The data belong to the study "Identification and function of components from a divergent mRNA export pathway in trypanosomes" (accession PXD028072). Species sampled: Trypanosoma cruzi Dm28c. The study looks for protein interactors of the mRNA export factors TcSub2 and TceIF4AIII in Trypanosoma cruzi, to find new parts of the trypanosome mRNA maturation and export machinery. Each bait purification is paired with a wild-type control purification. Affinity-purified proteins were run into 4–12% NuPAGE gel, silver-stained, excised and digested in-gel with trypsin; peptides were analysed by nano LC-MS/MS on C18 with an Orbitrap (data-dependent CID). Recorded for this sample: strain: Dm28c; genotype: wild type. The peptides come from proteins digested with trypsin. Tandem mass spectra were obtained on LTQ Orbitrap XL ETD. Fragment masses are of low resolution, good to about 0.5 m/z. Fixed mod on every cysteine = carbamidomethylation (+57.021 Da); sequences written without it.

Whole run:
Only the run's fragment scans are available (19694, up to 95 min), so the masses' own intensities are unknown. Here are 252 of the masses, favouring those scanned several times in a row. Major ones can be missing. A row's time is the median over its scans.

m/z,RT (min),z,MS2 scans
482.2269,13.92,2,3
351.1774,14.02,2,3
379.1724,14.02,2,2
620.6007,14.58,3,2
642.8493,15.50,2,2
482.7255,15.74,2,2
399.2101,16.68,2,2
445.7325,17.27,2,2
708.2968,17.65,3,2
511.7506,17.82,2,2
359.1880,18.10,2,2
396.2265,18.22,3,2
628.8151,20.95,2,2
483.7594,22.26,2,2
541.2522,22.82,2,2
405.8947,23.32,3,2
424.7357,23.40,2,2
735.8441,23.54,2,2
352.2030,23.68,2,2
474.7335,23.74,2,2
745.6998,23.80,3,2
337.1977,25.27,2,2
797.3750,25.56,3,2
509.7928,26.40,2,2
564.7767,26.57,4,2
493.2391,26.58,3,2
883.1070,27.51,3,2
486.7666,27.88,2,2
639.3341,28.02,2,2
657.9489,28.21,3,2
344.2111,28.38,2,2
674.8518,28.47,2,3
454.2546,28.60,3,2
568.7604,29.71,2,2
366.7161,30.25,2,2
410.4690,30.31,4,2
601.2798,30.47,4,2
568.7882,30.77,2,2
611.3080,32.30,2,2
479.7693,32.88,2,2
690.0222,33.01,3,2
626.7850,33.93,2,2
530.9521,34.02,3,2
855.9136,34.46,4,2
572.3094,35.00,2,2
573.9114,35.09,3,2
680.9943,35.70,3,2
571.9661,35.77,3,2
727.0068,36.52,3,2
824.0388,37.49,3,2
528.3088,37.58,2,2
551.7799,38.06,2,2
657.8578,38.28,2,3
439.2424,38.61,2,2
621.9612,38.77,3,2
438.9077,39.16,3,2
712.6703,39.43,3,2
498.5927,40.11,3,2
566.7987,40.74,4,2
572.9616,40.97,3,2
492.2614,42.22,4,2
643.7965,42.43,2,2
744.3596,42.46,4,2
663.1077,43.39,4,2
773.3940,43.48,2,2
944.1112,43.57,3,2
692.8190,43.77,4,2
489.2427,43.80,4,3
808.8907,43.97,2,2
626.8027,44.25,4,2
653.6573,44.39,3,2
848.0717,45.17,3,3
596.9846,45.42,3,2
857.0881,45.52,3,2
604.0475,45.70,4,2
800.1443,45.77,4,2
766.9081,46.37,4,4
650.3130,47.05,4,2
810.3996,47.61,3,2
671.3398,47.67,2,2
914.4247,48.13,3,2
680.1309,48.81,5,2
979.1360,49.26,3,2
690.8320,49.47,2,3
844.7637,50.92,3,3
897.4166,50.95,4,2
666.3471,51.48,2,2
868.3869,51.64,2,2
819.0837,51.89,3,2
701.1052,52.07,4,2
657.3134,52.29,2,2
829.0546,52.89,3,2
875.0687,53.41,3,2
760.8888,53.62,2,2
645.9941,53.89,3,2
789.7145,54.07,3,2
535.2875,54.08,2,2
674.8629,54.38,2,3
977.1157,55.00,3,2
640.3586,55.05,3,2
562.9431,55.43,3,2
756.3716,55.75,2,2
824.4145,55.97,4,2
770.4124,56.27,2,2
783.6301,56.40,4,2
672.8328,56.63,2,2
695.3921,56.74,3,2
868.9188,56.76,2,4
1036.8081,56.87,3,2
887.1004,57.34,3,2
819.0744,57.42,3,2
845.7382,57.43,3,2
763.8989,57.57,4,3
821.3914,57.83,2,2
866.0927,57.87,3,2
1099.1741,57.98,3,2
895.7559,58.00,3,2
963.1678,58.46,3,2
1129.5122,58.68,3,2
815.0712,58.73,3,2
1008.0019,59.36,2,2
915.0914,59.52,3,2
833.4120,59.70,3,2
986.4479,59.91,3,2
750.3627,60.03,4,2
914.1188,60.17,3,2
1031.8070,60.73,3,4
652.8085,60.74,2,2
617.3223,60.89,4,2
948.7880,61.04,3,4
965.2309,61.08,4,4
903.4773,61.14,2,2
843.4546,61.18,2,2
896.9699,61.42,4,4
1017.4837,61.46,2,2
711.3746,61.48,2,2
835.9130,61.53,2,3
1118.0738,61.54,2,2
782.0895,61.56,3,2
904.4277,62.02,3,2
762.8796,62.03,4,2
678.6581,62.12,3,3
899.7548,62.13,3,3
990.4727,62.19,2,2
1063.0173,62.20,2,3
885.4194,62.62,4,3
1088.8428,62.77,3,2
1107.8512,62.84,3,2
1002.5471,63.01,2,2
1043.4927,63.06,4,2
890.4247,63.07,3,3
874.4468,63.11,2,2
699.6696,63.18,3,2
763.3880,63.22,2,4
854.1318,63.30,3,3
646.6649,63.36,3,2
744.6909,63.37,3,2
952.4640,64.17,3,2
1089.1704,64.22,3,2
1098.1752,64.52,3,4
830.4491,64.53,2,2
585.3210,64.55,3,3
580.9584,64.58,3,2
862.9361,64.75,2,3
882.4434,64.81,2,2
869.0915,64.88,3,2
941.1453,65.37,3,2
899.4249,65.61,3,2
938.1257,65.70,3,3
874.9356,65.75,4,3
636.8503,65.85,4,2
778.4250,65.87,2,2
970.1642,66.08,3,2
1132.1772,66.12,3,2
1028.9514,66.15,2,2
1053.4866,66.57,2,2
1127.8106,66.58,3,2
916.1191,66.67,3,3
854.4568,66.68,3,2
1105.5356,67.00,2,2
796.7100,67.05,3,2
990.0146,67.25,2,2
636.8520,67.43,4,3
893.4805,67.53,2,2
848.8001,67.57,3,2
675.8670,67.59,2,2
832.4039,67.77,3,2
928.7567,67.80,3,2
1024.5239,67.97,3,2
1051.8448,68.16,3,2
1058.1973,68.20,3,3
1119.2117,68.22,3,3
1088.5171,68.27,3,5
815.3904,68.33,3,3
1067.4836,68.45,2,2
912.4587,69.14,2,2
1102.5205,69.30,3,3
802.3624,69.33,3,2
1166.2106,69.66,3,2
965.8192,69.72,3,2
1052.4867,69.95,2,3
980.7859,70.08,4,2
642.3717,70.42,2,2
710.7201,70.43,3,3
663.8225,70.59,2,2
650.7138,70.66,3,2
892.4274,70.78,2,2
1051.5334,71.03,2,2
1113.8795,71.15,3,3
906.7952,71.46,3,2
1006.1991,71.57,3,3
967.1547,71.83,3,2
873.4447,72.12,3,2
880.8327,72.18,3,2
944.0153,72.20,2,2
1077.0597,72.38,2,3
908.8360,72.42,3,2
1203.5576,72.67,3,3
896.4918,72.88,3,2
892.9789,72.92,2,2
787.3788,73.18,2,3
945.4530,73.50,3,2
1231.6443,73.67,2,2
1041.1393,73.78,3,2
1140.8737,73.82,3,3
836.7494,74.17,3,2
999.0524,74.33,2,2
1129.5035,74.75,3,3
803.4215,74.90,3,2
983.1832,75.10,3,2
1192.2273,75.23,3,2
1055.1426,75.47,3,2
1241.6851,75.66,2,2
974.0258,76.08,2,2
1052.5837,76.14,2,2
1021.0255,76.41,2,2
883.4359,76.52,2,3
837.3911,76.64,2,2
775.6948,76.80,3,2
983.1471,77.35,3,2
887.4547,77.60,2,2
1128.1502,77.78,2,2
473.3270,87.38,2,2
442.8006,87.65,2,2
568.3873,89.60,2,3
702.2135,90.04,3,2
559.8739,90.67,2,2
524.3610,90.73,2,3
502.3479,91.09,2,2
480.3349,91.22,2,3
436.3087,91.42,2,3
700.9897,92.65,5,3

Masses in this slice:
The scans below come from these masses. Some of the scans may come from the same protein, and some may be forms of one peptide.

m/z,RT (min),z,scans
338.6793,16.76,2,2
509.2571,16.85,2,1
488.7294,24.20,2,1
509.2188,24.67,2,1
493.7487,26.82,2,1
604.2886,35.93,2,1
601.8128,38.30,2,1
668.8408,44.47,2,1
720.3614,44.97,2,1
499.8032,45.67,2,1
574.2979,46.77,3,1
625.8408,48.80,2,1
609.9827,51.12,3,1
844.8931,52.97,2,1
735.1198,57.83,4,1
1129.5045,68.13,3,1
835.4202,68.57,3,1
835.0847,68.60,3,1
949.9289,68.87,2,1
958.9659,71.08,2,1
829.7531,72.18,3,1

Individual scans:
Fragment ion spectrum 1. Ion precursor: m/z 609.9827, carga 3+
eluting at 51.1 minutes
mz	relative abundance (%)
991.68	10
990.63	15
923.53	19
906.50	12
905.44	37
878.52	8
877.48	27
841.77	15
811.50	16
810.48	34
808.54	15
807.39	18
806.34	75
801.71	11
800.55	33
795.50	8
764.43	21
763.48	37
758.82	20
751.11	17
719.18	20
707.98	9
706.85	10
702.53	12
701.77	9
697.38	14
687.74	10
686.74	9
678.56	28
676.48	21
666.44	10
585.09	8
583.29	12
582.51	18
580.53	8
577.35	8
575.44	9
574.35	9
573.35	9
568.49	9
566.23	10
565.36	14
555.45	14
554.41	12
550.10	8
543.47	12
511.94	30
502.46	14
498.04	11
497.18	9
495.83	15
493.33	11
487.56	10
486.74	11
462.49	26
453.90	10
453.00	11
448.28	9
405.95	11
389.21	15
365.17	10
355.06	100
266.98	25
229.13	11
Labelled peaks: 806.34 y7, 905.44 y8, 800.55 y14^2, 229.13 b2, 697.38 b6, 810.48 b7, 405.95 b7^2, 923.53 b8, 462.49 b8^2, 511.94 b9^2, 555.45 b10^2, 565.36 b5-H2O, 807.39 y7 13C, 811.50 b7 13C, 906.50 y8 13C
Matches:
  DIKPENLLVSDDDNIK: 0.99
Source protein: Protein kinase (TCDM_00502, V5DTI3)

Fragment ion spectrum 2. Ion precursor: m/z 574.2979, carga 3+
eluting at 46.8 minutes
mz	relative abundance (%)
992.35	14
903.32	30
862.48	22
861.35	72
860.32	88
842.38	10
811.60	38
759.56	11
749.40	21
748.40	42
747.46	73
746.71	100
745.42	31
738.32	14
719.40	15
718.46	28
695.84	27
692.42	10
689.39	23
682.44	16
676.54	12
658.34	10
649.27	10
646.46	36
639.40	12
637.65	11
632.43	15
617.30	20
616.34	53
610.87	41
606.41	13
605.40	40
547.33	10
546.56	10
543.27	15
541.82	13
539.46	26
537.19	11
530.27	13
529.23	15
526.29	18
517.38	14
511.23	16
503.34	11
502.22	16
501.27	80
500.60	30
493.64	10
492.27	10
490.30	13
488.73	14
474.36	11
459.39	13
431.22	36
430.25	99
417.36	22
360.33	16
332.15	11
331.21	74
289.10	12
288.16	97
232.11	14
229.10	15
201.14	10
Labelled peaks: 232.11 y2, 331.21 y3, 430.25 y4, 501.27 y5, 616.34 y6, 860.32 y8, 689.39 y12^2, 746.71 y13^2, 811.60 y14^2, 229.10 b2, 488.73 b8^2, 610.87 b10^2, 646.46 b11^2, 695.84 b12^2, 201.14 a2, 745.42 y7 or b13^2, 502.22 y5 13C
Matches:
  VEDKYLIDEDAVVGR: 0.99
Source protein: Protein kinase (TCDM_00502, V5DTI3)

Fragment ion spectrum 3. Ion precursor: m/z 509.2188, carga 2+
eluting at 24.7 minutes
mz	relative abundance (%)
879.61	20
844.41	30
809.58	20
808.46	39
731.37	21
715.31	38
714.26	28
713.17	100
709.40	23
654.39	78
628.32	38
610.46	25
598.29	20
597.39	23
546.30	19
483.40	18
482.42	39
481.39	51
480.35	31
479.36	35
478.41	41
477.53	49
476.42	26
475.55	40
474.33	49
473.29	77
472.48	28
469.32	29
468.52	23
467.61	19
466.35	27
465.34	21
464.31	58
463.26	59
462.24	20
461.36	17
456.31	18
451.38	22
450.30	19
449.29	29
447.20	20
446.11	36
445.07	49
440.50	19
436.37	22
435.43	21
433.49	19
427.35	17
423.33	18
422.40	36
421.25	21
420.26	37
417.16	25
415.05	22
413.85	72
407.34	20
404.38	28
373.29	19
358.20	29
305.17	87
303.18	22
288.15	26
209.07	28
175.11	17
Labelled peaks: 305.17 y3, 420.26 y4, 628.32 y6, 715.31 y7, 358.20 y7^2, 844.41 y8, 303.18 b2, 713.17 b6, 288.15 y3-NH3, 714.26 b6 13C
Matches:
  [Acetyl]-MESHADTGK: 0.99
Source protein: Divalent cation transporter (TCDM_09000, V5D6Z4)

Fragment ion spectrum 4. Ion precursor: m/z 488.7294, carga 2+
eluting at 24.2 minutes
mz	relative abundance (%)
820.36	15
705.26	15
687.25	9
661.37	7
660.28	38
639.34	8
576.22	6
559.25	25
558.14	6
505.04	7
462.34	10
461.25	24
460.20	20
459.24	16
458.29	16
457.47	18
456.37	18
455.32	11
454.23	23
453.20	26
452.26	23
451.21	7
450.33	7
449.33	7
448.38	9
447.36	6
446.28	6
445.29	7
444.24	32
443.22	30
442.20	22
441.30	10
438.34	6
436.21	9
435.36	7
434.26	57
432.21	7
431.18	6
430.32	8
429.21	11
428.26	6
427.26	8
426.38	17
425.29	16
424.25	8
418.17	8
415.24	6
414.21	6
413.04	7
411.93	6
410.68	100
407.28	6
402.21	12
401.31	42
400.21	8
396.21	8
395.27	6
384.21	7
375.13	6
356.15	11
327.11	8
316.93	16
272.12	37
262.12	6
Labelled peaks: 272.12 y2, 401.31 y3, 559.25 y5, 660.28 y6, 820.36 y7, 410.68 y7^2, 460.20 y8^2, 418.17 b4, 576.22 b6, 705.26 b7, 384.21 y3-NH3, 400.21 b4-H2O, 558.14 b6-H2O, 687.25 b7-H2O, 402.21 y3 13C, 661.37 y6 13C
Matches:
  GVCTSAEPR: 0.99
Source protein: Protein kinase (TCDM_00502, V5DTI3)

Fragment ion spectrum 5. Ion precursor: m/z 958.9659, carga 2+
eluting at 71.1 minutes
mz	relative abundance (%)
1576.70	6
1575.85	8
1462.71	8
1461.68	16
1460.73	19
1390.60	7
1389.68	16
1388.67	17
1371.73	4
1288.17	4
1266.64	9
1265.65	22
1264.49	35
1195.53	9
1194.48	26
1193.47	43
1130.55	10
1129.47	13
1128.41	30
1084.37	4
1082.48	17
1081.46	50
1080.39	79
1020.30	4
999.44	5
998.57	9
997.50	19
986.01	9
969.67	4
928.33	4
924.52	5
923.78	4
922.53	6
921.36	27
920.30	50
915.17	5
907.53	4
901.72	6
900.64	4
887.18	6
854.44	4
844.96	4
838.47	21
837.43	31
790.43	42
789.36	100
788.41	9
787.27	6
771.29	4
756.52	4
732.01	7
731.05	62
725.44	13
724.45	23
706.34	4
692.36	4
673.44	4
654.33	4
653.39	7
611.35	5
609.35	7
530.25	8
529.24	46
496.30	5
Labelled peaks: 529.24 y5, 692.36 y6, 789.36 y7, 920.30 y8, 1080.39 y9, 1193.47 y10, 1264.49 y11, 1460.73 y13, 731.05 y13^2, 788.41 y14^2, 844.96 y15^2, 653.39 b6, 724.45 b7, 837.43 b8, 997.50 b9, 1128.41 b10, 1388.67 b12, 771.29 y7-H2O, 706.34 b7-H2O, 530.25 y5 13C, 654.33 b6 13C, 725.44 b7 13C, 790.43 y7 13C, 838.47 b8 13C, 921.36 y8 13C, 998.57 b9 13C, 1081.46 y9 13C, 1129.47 b10 13C, 1194.48 y10 13C, 1265.65 y11 13C, 1389.68 b12 13C, 1461.68 y13 13C
Matches:
  DLLDPVALCMPYPGAER: 0.99
Source protein: Protein kinase (TCDM_00502, V5DTI3)

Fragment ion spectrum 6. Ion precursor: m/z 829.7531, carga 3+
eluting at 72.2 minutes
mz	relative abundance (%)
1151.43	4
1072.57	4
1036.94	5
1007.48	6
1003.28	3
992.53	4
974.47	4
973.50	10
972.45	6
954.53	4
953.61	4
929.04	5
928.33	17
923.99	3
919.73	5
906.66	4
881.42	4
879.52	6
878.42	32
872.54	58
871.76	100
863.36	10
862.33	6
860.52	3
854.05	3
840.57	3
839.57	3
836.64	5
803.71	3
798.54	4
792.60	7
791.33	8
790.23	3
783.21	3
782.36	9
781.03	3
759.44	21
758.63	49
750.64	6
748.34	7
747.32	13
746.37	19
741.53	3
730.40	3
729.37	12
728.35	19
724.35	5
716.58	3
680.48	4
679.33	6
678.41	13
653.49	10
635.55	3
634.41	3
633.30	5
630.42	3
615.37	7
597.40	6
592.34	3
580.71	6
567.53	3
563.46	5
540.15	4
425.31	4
Labelled peaks: 678.41 y5, 791.33 y6, 1151.43 y10, 758.63 y14^2, 871.76 y16^2, 928.33 y17^2, 633.30 b6, 746.37 b7, 972.45 b9, 728.35 b7-H2O, 679.33 y5 13C, 729.37 b7-H2O 13C
Matches:
  TIMDTALPEPPGISSDALDFIQR: 0.90
Source protein: Protein kinase (TCDM_00502, V5DTI3)

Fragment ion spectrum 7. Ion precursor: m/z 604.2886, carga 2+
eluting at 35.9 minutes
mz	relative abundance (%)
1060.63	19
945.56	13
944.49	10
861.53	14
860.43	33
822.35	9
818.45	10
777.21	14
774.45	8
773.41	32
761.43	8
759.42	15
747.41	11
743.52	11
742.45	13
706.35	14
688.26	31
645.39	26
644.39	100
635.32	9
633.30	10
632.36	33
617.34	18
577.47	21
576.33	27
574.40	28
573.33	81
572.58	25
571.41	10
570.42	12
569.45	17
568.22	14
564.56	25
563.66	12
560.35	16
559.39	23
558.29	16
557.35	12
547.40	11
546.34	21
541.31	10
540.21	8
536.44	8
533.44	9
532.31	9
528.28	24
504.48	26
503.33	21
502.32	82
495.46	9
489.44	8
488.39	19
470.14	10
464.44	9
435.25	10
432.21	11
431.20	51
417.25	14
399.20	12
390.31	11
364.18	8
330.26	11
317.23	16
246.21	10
Labelled peaks: 246.21 y2, 317.23 y3, 431.20 y4, 502.32 y5, 573.33 y6, 644.39 y7, 773.41 y8, 860.43 y9, 504.48 y10^2, 435.25 b4, 635.32 b6, 706.35 b7, 330.26 b3-H2O, 417.25 b4-H2O, 546.34 b5-H2O, 617.34 b6-H2O, 688.26 b7-H2O, 759.42 b8-H2O, 944.49 b10-H2O, 432.21 y4 13C, 503.33 y5 13C, 574.40 y6 13C, 645.39 y7 13C, 774.45 y8 13C, 861.53 y9 13C
Matches:
  EAFSEAAANAAR: 0.99
Source protein: Putative RNA-binding protein (C4B63_21g53, A0A2V2VGQ1)

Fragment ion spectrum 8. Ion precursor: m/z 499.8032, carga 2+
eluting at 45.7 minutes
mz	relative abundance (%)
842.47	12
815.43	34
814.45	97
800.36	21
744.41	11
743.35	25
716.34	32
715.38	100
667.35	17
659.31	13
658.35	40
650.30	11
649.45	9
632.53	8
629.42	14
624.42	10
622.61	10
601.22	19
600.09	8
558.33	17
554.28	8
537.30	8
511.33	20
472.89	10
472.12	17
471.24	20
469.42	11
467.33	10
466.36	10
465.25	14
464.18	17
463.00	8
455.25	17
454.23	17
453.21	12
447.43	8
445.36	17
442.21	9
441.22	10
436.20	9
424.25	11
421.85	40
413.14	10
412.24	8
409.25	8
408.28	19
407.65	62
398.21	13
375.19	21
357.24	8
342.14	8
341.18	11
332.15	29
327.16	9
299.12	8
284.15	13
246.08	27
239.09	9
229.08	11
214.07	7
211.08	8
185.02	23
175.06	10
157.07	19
Labelled peaks: 175.06 y1, 246.08 y2, 375.19 y3, 601.22 y5, 658.35 y6, 715.38 y7, 814.45 y8, 407.65 y8^2, 185.02 b2, 284.15 b3, 341.18 b4, 398.21 b5, 511.33 b6, 624.42 b7, 229.08 y2-NH3, 357.24 y3-H2O, 471.24 y4-NH3, 157.07 a2 or y1-H2O, 659.31 y6 13C, 716.34 y7 13C, 815.43 y8 13C
Matches:
  AIVGGIIEAR: 0.99
Source protein: Putative RNA-binding protein (C4B63_21g53, A0A2V2VGQ1)

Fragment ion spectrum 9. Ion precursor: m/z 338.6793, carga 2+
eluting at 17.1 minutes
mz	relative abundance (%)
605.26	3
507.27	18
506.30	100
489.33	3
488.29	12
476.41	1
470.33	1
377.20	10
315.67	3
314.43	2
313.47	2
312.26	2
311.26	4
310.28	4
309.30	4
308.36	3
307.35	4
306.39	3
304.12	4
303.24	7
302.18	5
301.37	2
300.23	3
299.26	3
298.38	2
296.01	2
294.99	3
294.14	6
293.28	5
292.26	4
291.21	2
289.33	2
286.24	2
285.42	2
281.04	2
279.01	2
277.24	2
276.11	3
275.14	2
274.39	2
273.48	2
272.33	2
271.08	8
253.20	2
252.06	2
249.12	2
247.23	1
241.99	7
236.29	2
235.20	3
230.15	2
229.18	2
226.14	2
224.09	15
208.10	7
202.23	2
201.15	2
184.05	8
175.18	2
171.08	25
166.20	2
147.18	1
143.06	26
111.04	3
Labelled peaks: 235.20 y2, 506.30 y5, 171.08 b2, 241.99 b3, 488.29 y5-H2O, 224.09 b3-H2O, 311.26 b4-H2O, 143.06 a2, 489.33 y5-H2O 13C, 507.27 y5 13C
Matches:
  LGASISE: 0.45
Source protein: Putative RNA-binding protein (C4B63_21g53, A0A2V2VGQ1), if the peptide is right

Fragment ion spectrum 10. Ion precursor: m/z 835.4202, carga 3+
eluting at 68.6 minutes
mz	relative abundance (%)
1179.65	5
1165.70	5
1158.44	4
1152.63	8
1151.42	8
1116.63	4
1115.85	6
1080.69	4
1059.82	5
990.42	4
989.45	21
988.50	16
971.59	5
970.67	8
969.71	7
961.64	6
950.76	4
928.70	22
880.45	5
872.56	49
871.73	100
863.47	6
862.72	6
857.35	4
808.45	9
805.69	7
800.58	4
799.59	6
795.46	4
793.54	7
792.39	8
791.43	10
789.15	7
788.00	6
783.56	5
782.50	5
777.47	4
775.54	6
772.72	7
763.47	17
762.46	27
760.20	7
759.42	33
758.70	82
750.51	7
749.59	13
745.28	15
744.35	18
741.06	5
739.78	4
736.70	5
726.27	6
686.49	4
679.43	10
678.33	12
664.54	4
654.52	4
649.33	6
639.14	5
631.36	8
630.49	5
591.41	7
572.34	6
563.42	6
Labelled peaks: 563.42 y4, 678.33 y5, 791.43 y6, 758.70 y14^2, 871.73 y16^2, 649.33 b6, 762.46 b7, 988.50 b9, 749.59 y14-H2O^2, 631.36 b6-H2O, 744.35 b7-H2O, 763.47 b7 13C
Matches:
  TIM[Oxidation]DTALPEPPGISSDALDFIQR via the M+1 peak: 0.90
Source protein: Protein kinase (TCDM_00502, V5DTI3)

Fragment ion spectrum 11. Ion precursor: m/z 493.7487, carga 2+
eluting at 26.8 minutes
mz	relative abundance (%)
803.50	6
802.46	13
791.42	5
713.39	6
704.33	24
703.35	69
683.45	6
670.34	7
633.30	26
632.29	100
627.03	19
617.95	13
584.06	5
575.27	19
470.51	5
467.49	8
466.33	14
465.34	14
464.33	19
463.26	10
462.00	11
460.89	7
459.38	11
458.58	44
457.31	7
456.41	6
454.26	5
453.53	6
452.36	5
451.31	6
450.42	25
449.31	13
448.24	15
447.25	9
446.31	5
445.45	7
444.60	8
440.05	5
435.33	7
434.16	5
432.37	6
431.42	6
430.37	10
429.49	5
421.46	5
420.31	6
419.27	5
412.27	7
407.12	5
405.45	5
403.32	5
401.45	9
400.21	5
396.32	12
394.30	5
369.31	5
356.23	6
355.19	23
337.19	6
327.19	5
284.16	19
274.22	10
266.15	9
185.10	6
Labelled peaks: 274.22 y2, 403.32 y3, 575.27 y5, 632.29 y6, 703.35 y7, 802.46 y8, 450.42 y9^2, 185.10 b2, 284.16 b3, 355.19 b4, 412.27 b5, 713.39 b8, 266.15 b3-H2O, 337.19 b4-H2O, 394.30 b5-H2O, 327.19 a4, 356.23 b4 13C, 633.30 y6 13C, 704.33 y7 13C, 803.50 y8 13C
Matches:
  SPVAGGDEVR: 0.99
Source protein: Divalent cation transporter (TCDM_09000, V5D6Z4)

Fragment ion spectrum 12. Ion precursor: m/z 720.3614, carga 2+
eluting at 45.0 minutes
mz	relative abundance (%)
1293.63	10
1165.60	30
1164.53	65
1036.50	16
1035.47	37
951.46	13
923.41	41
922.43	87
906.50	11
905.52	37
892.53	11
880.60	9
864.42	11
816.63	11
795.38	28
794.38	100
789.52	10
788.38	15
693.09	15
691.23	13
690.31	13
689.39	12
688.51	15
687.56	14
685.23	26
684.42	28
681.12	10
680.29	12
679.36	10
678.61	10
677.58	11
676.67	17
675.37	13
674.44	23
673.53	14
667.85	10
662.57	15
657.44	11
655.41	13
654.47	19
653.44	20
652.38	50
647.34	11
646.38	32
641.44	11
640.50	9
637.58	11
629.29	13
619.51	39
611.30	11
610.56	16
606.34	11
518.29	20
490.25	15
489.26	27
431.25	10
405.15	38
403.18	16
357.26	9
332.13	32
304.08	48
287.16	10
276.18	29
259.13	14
Labelled peaks: 489.26 y4, 652.38 y5, 794.38 y7, 922.43 y8, 1035.47 y9, 1164.53 y10, 276.18 b2, 405.15 b3, 518.29 b4, 646.38 b5, 788.38 b7, 951.46 b8, 1293.63 b11, 259.13 b2-NH3, 629.29 b5-NH3, 647.34 b5 13C, 653.44 y5 13C, 795.38 y7 13C, 923.41 y8 13C, 1036.50 y9 13C, 1165.60 y10 13C
Matches:
  FQEIQAAYDQVK: 0.99
Source protein: J domain-containing protein (C3747_2g118, A0A2V2XLV1)

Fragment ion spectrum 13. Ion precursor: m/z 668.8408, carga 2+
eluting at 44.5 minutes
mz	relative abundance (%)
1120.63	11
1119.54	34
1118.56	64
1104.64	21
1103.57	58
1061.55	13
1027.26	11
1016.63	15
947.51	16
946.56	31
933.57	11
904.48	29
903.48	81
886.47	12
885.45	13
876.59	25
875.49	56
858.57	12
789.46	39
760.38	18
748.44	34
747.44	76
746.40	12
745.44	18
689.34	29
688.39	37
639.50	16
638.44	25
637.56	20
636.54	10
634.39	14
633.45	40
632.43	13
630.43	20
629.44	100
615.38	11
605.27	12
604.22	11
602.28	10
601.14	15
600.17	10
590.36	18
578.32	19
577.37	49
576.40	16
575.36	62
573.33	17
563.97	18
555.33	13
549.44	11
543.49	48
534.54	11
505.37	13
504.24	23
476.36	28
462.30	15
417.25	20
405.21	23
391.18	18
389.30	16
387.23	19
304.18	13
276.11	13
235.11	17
Labelled peaks: 389.30 y3, 476.36 y4, 577.37 y5, 747.44 y7, 875.49 y8, 946.56 y9, 1118.56 y11, 633.45 y12^2, 391.18 b4, 462.30 b5, 590.36 b6, 760.38 b8, 573.33 b6-NH3, 276.11 b3 or y2, 1061.55 y10 or b11, 578.32 y5 13C, 748.44 y7 13C, 876.59 y8 13C, 947.51 y9 13C, 1119.54 y11 13C
Matches:
  AFGDAQVATSLEK: 0.99
Source protein: peptide-methionine (S)-S-oxide reductase (TCDM_14270, V5BTN0)

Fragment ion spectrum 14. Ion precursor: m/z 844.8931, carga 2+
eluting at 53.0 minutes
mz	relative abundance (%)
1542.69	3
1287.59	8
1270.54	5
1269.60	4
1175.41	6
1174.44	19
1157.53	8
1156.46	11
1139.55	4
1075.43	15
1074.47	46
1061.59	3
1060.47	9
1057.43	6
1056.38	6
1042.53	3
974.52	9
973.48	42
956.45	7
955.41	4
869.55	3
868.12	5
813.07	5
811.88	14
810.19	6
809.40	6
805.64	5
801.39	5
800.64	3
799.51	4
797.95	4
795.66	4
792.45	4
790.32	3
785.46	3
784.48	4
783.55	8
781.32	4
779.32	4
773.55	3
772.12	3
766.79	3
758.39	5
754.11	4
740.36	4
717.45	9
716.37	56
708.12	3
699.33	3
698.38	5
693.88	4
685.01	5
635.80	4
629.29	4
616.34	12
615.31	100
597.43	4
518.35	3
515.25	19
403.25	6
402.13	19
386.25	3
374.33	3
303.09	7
Labelled peaks: 403.25 y3, 518.35 y4, 615.31 y5, 973.48 y8, 1060.47 y9, 1174.44 y10, 1287.59 y11, 693.88 y12^2, 758.39 y13^2, 303.09 b2, 402.13 b3, 515.25 b4, 629.29 b5, 1074.47 b9, 1542.69 b13, 386.25 y3-NH3, 1042.53 y9-H2O, 1156.46 y10-H2O, 1270.54 y11-NH3, 1056.38 b9-H2O, 1057.43 b9-NH3, 716.37 y6 or b6, 616.34 y5 13C, 974.52 y8 13C, 1061.59 y9 13C, 1075.43 b9 13C, 1175.41 y10 13C
Matches:
  [Acetyl]-MEVINSQETPDQQK: 0.99
Source protein: Protein kinase (TCDM_00502, V5DTI3)

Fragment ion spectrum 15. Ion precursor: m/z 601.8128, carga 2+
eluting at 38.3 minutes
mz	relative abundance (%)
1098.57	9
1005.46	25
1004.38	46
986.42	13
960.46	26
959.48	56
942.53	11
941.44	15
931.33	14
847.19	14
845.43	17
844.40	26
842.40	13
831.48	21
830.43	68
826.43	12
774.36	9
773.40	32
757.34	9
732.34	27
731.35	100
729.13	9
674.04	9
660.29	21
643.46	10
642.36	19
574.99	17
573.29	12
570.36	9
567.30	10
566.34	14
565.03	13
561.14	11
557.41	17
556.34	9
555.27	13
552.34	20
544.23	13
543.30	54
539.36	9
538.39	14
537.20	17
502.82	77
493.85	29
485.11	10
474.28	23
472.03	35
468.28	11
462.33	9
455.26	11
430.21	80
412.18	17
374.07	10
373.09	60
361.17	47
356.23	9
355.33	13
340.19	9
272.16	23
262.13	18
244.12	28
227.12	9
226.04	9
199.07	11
Labelled peaks: 272.16 y2, 373.09 y3, 430.21 y4, 543.30 y5, 642.36 y6, 757.34 y7, 844.40 y8, 1004.38 y9, 502.82 y9^2, 552.34 y10^2, 199.07 b2, 561.14 b5, 660.29 b6, 773.40 b7, 830.43 b8, 412.18 y4-H2O, 826.43 y8-H2O, 986.42 y9-H2O, 374.07 y3 13C, 544.23 y5 13C, 643.46 y6 13C, 774.36 b7 13C, 831.48 b8 13C, 845.43 y8 13C, 1005.46 y9 13C
Matches:
  VVCSDVIGTPR: 0.99
Source protein: Protein kinase (TCDM_00502, V5DTI3)

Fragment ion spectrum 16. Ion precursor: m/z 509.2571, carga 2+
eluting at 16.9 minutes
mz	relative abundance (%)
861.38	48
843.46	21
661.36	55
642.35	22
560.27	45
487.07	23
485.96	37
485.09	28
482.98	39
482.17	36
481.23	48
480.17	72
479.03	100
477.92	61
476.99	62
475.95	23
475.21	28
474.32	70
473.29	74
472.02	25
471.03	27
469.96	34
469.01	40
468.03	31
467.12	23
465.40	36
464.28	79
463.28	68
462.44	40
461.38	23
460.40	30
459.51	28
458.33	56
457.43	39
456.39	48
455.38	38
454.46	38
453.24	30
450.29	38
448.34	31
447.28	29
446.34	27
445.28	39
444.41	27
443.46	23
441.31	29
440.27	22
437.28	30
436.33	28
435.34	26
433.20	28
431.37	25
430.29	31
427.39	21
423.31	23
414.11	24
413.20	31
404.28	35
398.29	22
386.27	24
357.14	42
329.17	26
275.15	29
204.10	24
Labelled peaks: 463.28 y5, 560.27 y6, 661.36 y7, 861.38 y9, 357.14 b3, 458.33 b4, 642.35 b6, 843.46 b9, 440.27 b4-H2O, 441.31 b4-NH3, 329.17 a3
Matches:
  RAETPSGGSR: 0.99
Source protein: Protein kinase (TCDM_00502, V5DTI3)

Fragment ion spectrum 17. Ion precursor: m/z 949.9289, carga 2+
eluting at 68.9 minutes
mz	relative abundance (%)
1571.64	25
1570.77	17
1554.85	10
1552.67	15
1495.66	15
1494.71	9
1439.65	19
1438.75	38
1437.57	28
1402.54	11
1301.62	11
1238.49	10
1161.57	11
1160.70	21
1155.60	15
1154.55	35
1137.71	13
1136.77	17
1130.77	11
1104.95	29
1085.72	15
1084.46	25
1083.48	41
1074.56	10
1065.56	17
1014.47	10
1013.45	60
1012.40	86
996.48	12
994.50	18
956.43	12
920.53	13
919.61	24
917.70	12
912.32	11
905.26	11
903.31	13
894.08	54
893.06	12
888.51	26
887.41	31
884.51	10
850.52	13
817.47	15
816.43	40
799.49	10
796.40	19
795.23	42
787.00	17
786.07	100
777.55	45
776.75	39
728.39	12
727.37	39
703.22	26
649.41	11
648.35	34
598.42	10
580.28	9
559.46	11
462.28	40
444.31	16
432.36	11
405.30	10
Labelled peaks: 405.30 y3, 462.28 y4, 648.35 y5, 795.23 y6, 1012.40 y8, 1083.48 y9, 1154.55 y10, 1301.62 y11, 1402.54 y12, 1570.77 y14, 786.07 y14^2, 598.42 b7, 816.43 b9, 887.41 b10, 1437.57 b14, 1494.71 b15, 994.50 y8-H2O, 580.28 b7-H2O, 727.37 b8-H2O, 649.41 y5 13C, 728.39 b8-H2O 13C, 796.40 y6 13C, 817.47 b9 13C, 1013.45 y8 13C, 1084.46 y9 13C, 1155.60 y10 13C
Matches:
  [Acetyl]-ASGAPATFAAGCFWGTER: 0.99
Source protein: peptide-methionine (S)-S-oxide reductase (TCDM_14270, V5BTN0)

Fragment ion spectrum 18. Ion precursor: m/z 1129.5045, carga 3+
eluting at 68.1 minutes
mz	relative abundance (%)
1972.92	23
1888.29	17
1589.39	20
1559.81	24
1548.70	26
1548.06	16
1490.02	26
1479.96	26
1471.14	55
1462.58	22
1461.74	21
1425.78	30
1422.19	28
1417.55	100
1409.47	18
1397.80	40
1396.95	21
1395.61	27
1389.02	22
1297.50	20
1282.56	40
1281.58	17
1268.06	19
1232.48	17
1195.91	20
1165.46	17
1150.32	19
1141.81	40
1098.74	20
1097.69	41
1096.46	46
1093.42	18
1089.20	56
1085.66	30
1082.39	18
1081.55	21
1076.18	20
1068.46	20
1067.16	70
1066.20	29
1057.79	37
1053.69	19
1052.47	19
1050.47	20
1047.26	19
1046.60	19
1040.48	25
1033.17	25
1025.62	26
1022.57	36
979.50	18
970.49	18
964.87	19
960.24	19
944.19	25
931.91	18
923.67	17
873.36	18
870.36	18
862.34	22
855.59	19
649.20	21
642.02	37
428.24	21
Labelled peaks: no ion series assigned
Matches: unknown

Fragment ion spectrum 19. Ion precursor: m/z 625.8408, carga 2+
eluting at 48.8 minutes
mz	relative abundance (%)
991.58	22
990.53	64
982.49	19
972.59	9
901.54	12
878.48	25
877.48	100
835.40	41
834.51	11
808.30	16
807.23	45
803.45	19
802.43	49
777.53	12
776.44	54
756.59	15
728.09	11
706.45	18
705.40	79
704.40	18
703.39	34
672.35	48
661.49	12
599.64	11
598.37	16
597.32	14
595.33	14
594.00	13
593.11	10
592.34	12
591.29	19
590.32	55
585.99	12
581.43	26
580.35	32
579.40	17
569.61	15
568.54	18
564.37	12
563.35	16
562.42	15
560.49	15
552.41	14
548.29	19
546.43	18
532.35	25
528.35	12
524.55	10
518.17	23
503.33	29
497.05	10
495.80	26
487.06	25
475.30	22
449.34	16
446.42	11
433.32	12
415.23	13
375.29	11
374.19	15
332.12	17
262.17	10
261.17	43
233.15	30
Labelled peaks: 262.17 y2, 375.29 y3, 446.42 y4, 503.33 y5, 590.32 y6, 705.40 y7, 776.44 y8, 877.48 y9, 990.53 y10, 495.80 y10^2, 261.17 b2, 374.19 b3, 475.30 b4, 546.43 b5, 661.49 b6, 528.35 b5-H2O, 233.15 a2, 591.29 y6 13C, 706.45 y7 13C, 777.53 y8 13C, 878.48 y9 13C, 991.58 y10 13C
Matches:
  IFITADSGALSR: 0.99
Source protein: Divalent cation transporter (TCDM_09000, V5D6Z4)

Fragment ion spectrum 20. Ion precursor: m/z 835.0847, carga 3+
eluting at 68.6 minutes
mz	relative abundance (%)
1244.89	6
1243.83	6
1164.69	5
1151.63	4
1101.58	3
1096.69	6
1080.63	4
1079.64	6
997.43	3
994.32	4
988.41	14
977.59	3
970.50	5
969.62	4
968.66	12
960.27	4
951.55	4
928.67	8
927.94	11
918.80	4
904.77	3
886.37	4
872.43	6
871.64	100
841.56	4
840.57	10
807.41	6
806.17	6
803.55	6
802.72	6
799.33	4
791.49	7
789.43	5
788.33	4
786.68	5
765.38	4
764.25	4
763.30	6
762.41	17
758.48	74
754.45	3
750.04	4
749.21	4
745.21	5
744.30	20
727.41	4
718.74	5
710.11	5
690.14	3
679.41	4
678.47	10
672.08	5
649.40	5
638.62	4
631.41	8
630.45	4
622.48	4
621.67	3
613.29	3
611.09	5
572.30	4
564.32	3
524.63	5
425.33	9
Against scan 6, this peptide measures about 15.99 Da heavier. Shared peaks include that scan's y5, y6, y10, y14^2, y16^2 and y17^2. Moved by the same mass: scan 6's b6 to 649.40, b7 to 762.41, b9 to 988.41.
Labelled peaks: 678.47 y5, 791.49 y6, 977.59 y8, 1151.63 y10, 710.11 y13^2, 758.48 y14^2, 871.64 y16^2, 927.94 y17^2, 649.40 b6, 762.41 b7, 988.41 b9, 631.41 b6-H2O, 744.30 b7-H2O, 970.50 b9-H2O, 679.41 y5 13C, 745.21 b7-H2O 13C, 763.30 b7 13C
Matches:
  TIM[Oxidation]DTALPEPPGISSDALDFIQR: 0.90
Source protein: Protein kinase (TCDM_00502, V5DTI3)

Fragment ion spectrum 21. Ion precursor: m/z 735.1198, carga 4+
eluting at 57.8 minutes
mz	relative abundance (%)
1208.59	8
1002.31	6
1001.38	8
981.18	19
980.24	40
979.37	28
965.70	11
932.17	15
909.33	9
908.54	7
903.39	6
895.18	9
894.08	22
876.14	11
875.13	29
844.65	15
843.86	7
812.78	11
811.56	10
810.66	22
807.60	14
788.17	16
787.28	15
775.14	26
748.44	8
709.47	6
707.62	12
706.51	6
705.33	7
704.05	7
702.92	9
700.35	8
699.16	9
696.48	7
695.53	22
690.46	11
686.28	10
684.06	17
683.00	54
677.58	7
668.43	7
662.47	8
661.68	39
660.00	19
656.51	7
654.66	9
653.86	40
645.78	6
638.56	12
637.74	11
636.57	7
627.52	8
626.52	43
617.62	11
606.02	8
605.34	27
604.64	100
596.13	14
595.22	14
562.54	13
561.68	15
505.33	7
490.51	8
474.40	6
Labelled peaks: 807.60 y7, 626.52 y11^2, 683.00 y12^2, 775.14 y14^2, 810.66 y15^2, 875.13 y16^2, 980.24 y18^2, 653.86 y18^3, 979.37 b9, 490.51 b9^2, 595.22 b11^2, 660.00 b12^2, 695.53 b13^2, 787.28 b15^2, 843.86 b16^2, 908.54 b17^2
Matches:
  LGLDHDEAQPLEAALLEDEAPHAVVER: 0.90
Source protein: DUF7623 domain-containing protein (C3747_465g27, A0A2V2UUS4)

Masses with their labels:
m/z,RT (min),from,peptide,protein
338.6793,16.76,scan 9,LGASISE (only a guess),"Putative RNA-binding protein (A0A2V2VGQ1), if the peptide is right"
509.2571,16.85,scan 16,RAETPSGGSR,Protein kinase (V5DTI3)
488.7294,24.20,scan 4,GVCTSAEPR,Protein kinase (V5DTI3)
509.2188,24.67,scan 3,[Acetyl]-MESHADTGK,Divalent cation transporter (V5D6Z4)
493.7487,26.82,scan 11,SPVAGGDEVR,Divalent cation transporter (V5D6Z4)
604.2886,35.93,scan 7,EAFSEAAANAAR,Putative RNA-binding protein (A0A2V2VGQ1)
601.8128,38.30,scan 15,VVCSDVIGTPR,Protein kinase (V5DTI3)
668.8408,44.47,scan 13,AFGDAQVATSLEK,peptide-methionine (S)-S-oxide reductase (V5BTN0)
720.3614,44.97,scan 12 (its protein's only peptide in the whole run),FQEIQAAYDQVK,J domain-containing protein (A0A2V2XLV1) (rests on one peptide)
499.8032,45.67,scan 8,AIVGGIIEAR,Putative RNA-binding protein (A0A2V2VGQ1)
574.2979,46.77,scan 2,VEDKYLIDEDAVVGR,Protein kinase (V5DTI3)
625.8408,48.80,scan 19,IFITADSGALSR,Divalent cation transporter (V5D6Z4)
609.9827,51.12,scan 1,DIKPENLLVSDDDNIK,Protein kinase (V5DTI3)
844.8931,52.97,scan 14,[Acetyl]-MEVINSQETPDQQK,Protein kinase (V5DTI3)
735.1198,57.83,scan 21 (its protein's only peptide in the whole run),LGLDHDEAQPLEAALLEDEAPHAVVER,DUF7623 domain-containing protein (A0A2V2UUS4) (rests on one peptide)
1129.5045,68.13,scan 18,unknown,-
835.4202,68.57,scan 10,TIM[Oxidation]DTALPEPPGISSDALDFIQR via the M+1 peak,Protein kinase (V5DTI3)
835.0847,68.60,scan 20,TIM[Oxidation]DTALPEPPGISSDALDFIQR,Protein kinase (V5DTI3)
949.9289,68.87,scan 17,[Acetyl]-ASGAPATFAAGCFWGTER,peptide-methionine (S)-S-oxide reductase (V5BTN0)
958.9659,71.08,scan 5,DLLDPVALCMPYPGAER,Protein kinase (V5DTI3)
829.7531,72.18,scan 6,TIMDTALPEPPGISSDALDFIQR,Protein kinase (V5DTI3)

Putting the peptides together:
- Scans 1, 2, 4, 5, 6, 10, 14, 15, 16 and 20: 8 peptides of Protein kinase (TCDM_00502, V5DTI3). These scans cover residues 1-14, 20-34, 166-181, 193-218, 224-234, 288-310 and 409-418 of its 628 residues.
- Scans 3, 11 and 19: 3 peptides of Divalent cation transporter (TCDM_09000, V5D6Z4). These scans cover residues 52-60, 218-227 and 326-337 of its 459 residues.
- Scans 7 and 8: 2 peptides of Putative RNA-binding protein (C4B63_21g53, A0A2V2VGQ1). These scans cover residues 11-22 and 73-82 of its 417 residues. Scan 9 may belong here too.
- Scans 13 and 17: 2 peptides of peptide-methionine (S)-S-oxide reductase (TCDM_14270, V5BTN0). These scans cover residues 2-19 and 136-148 of its 177 residues.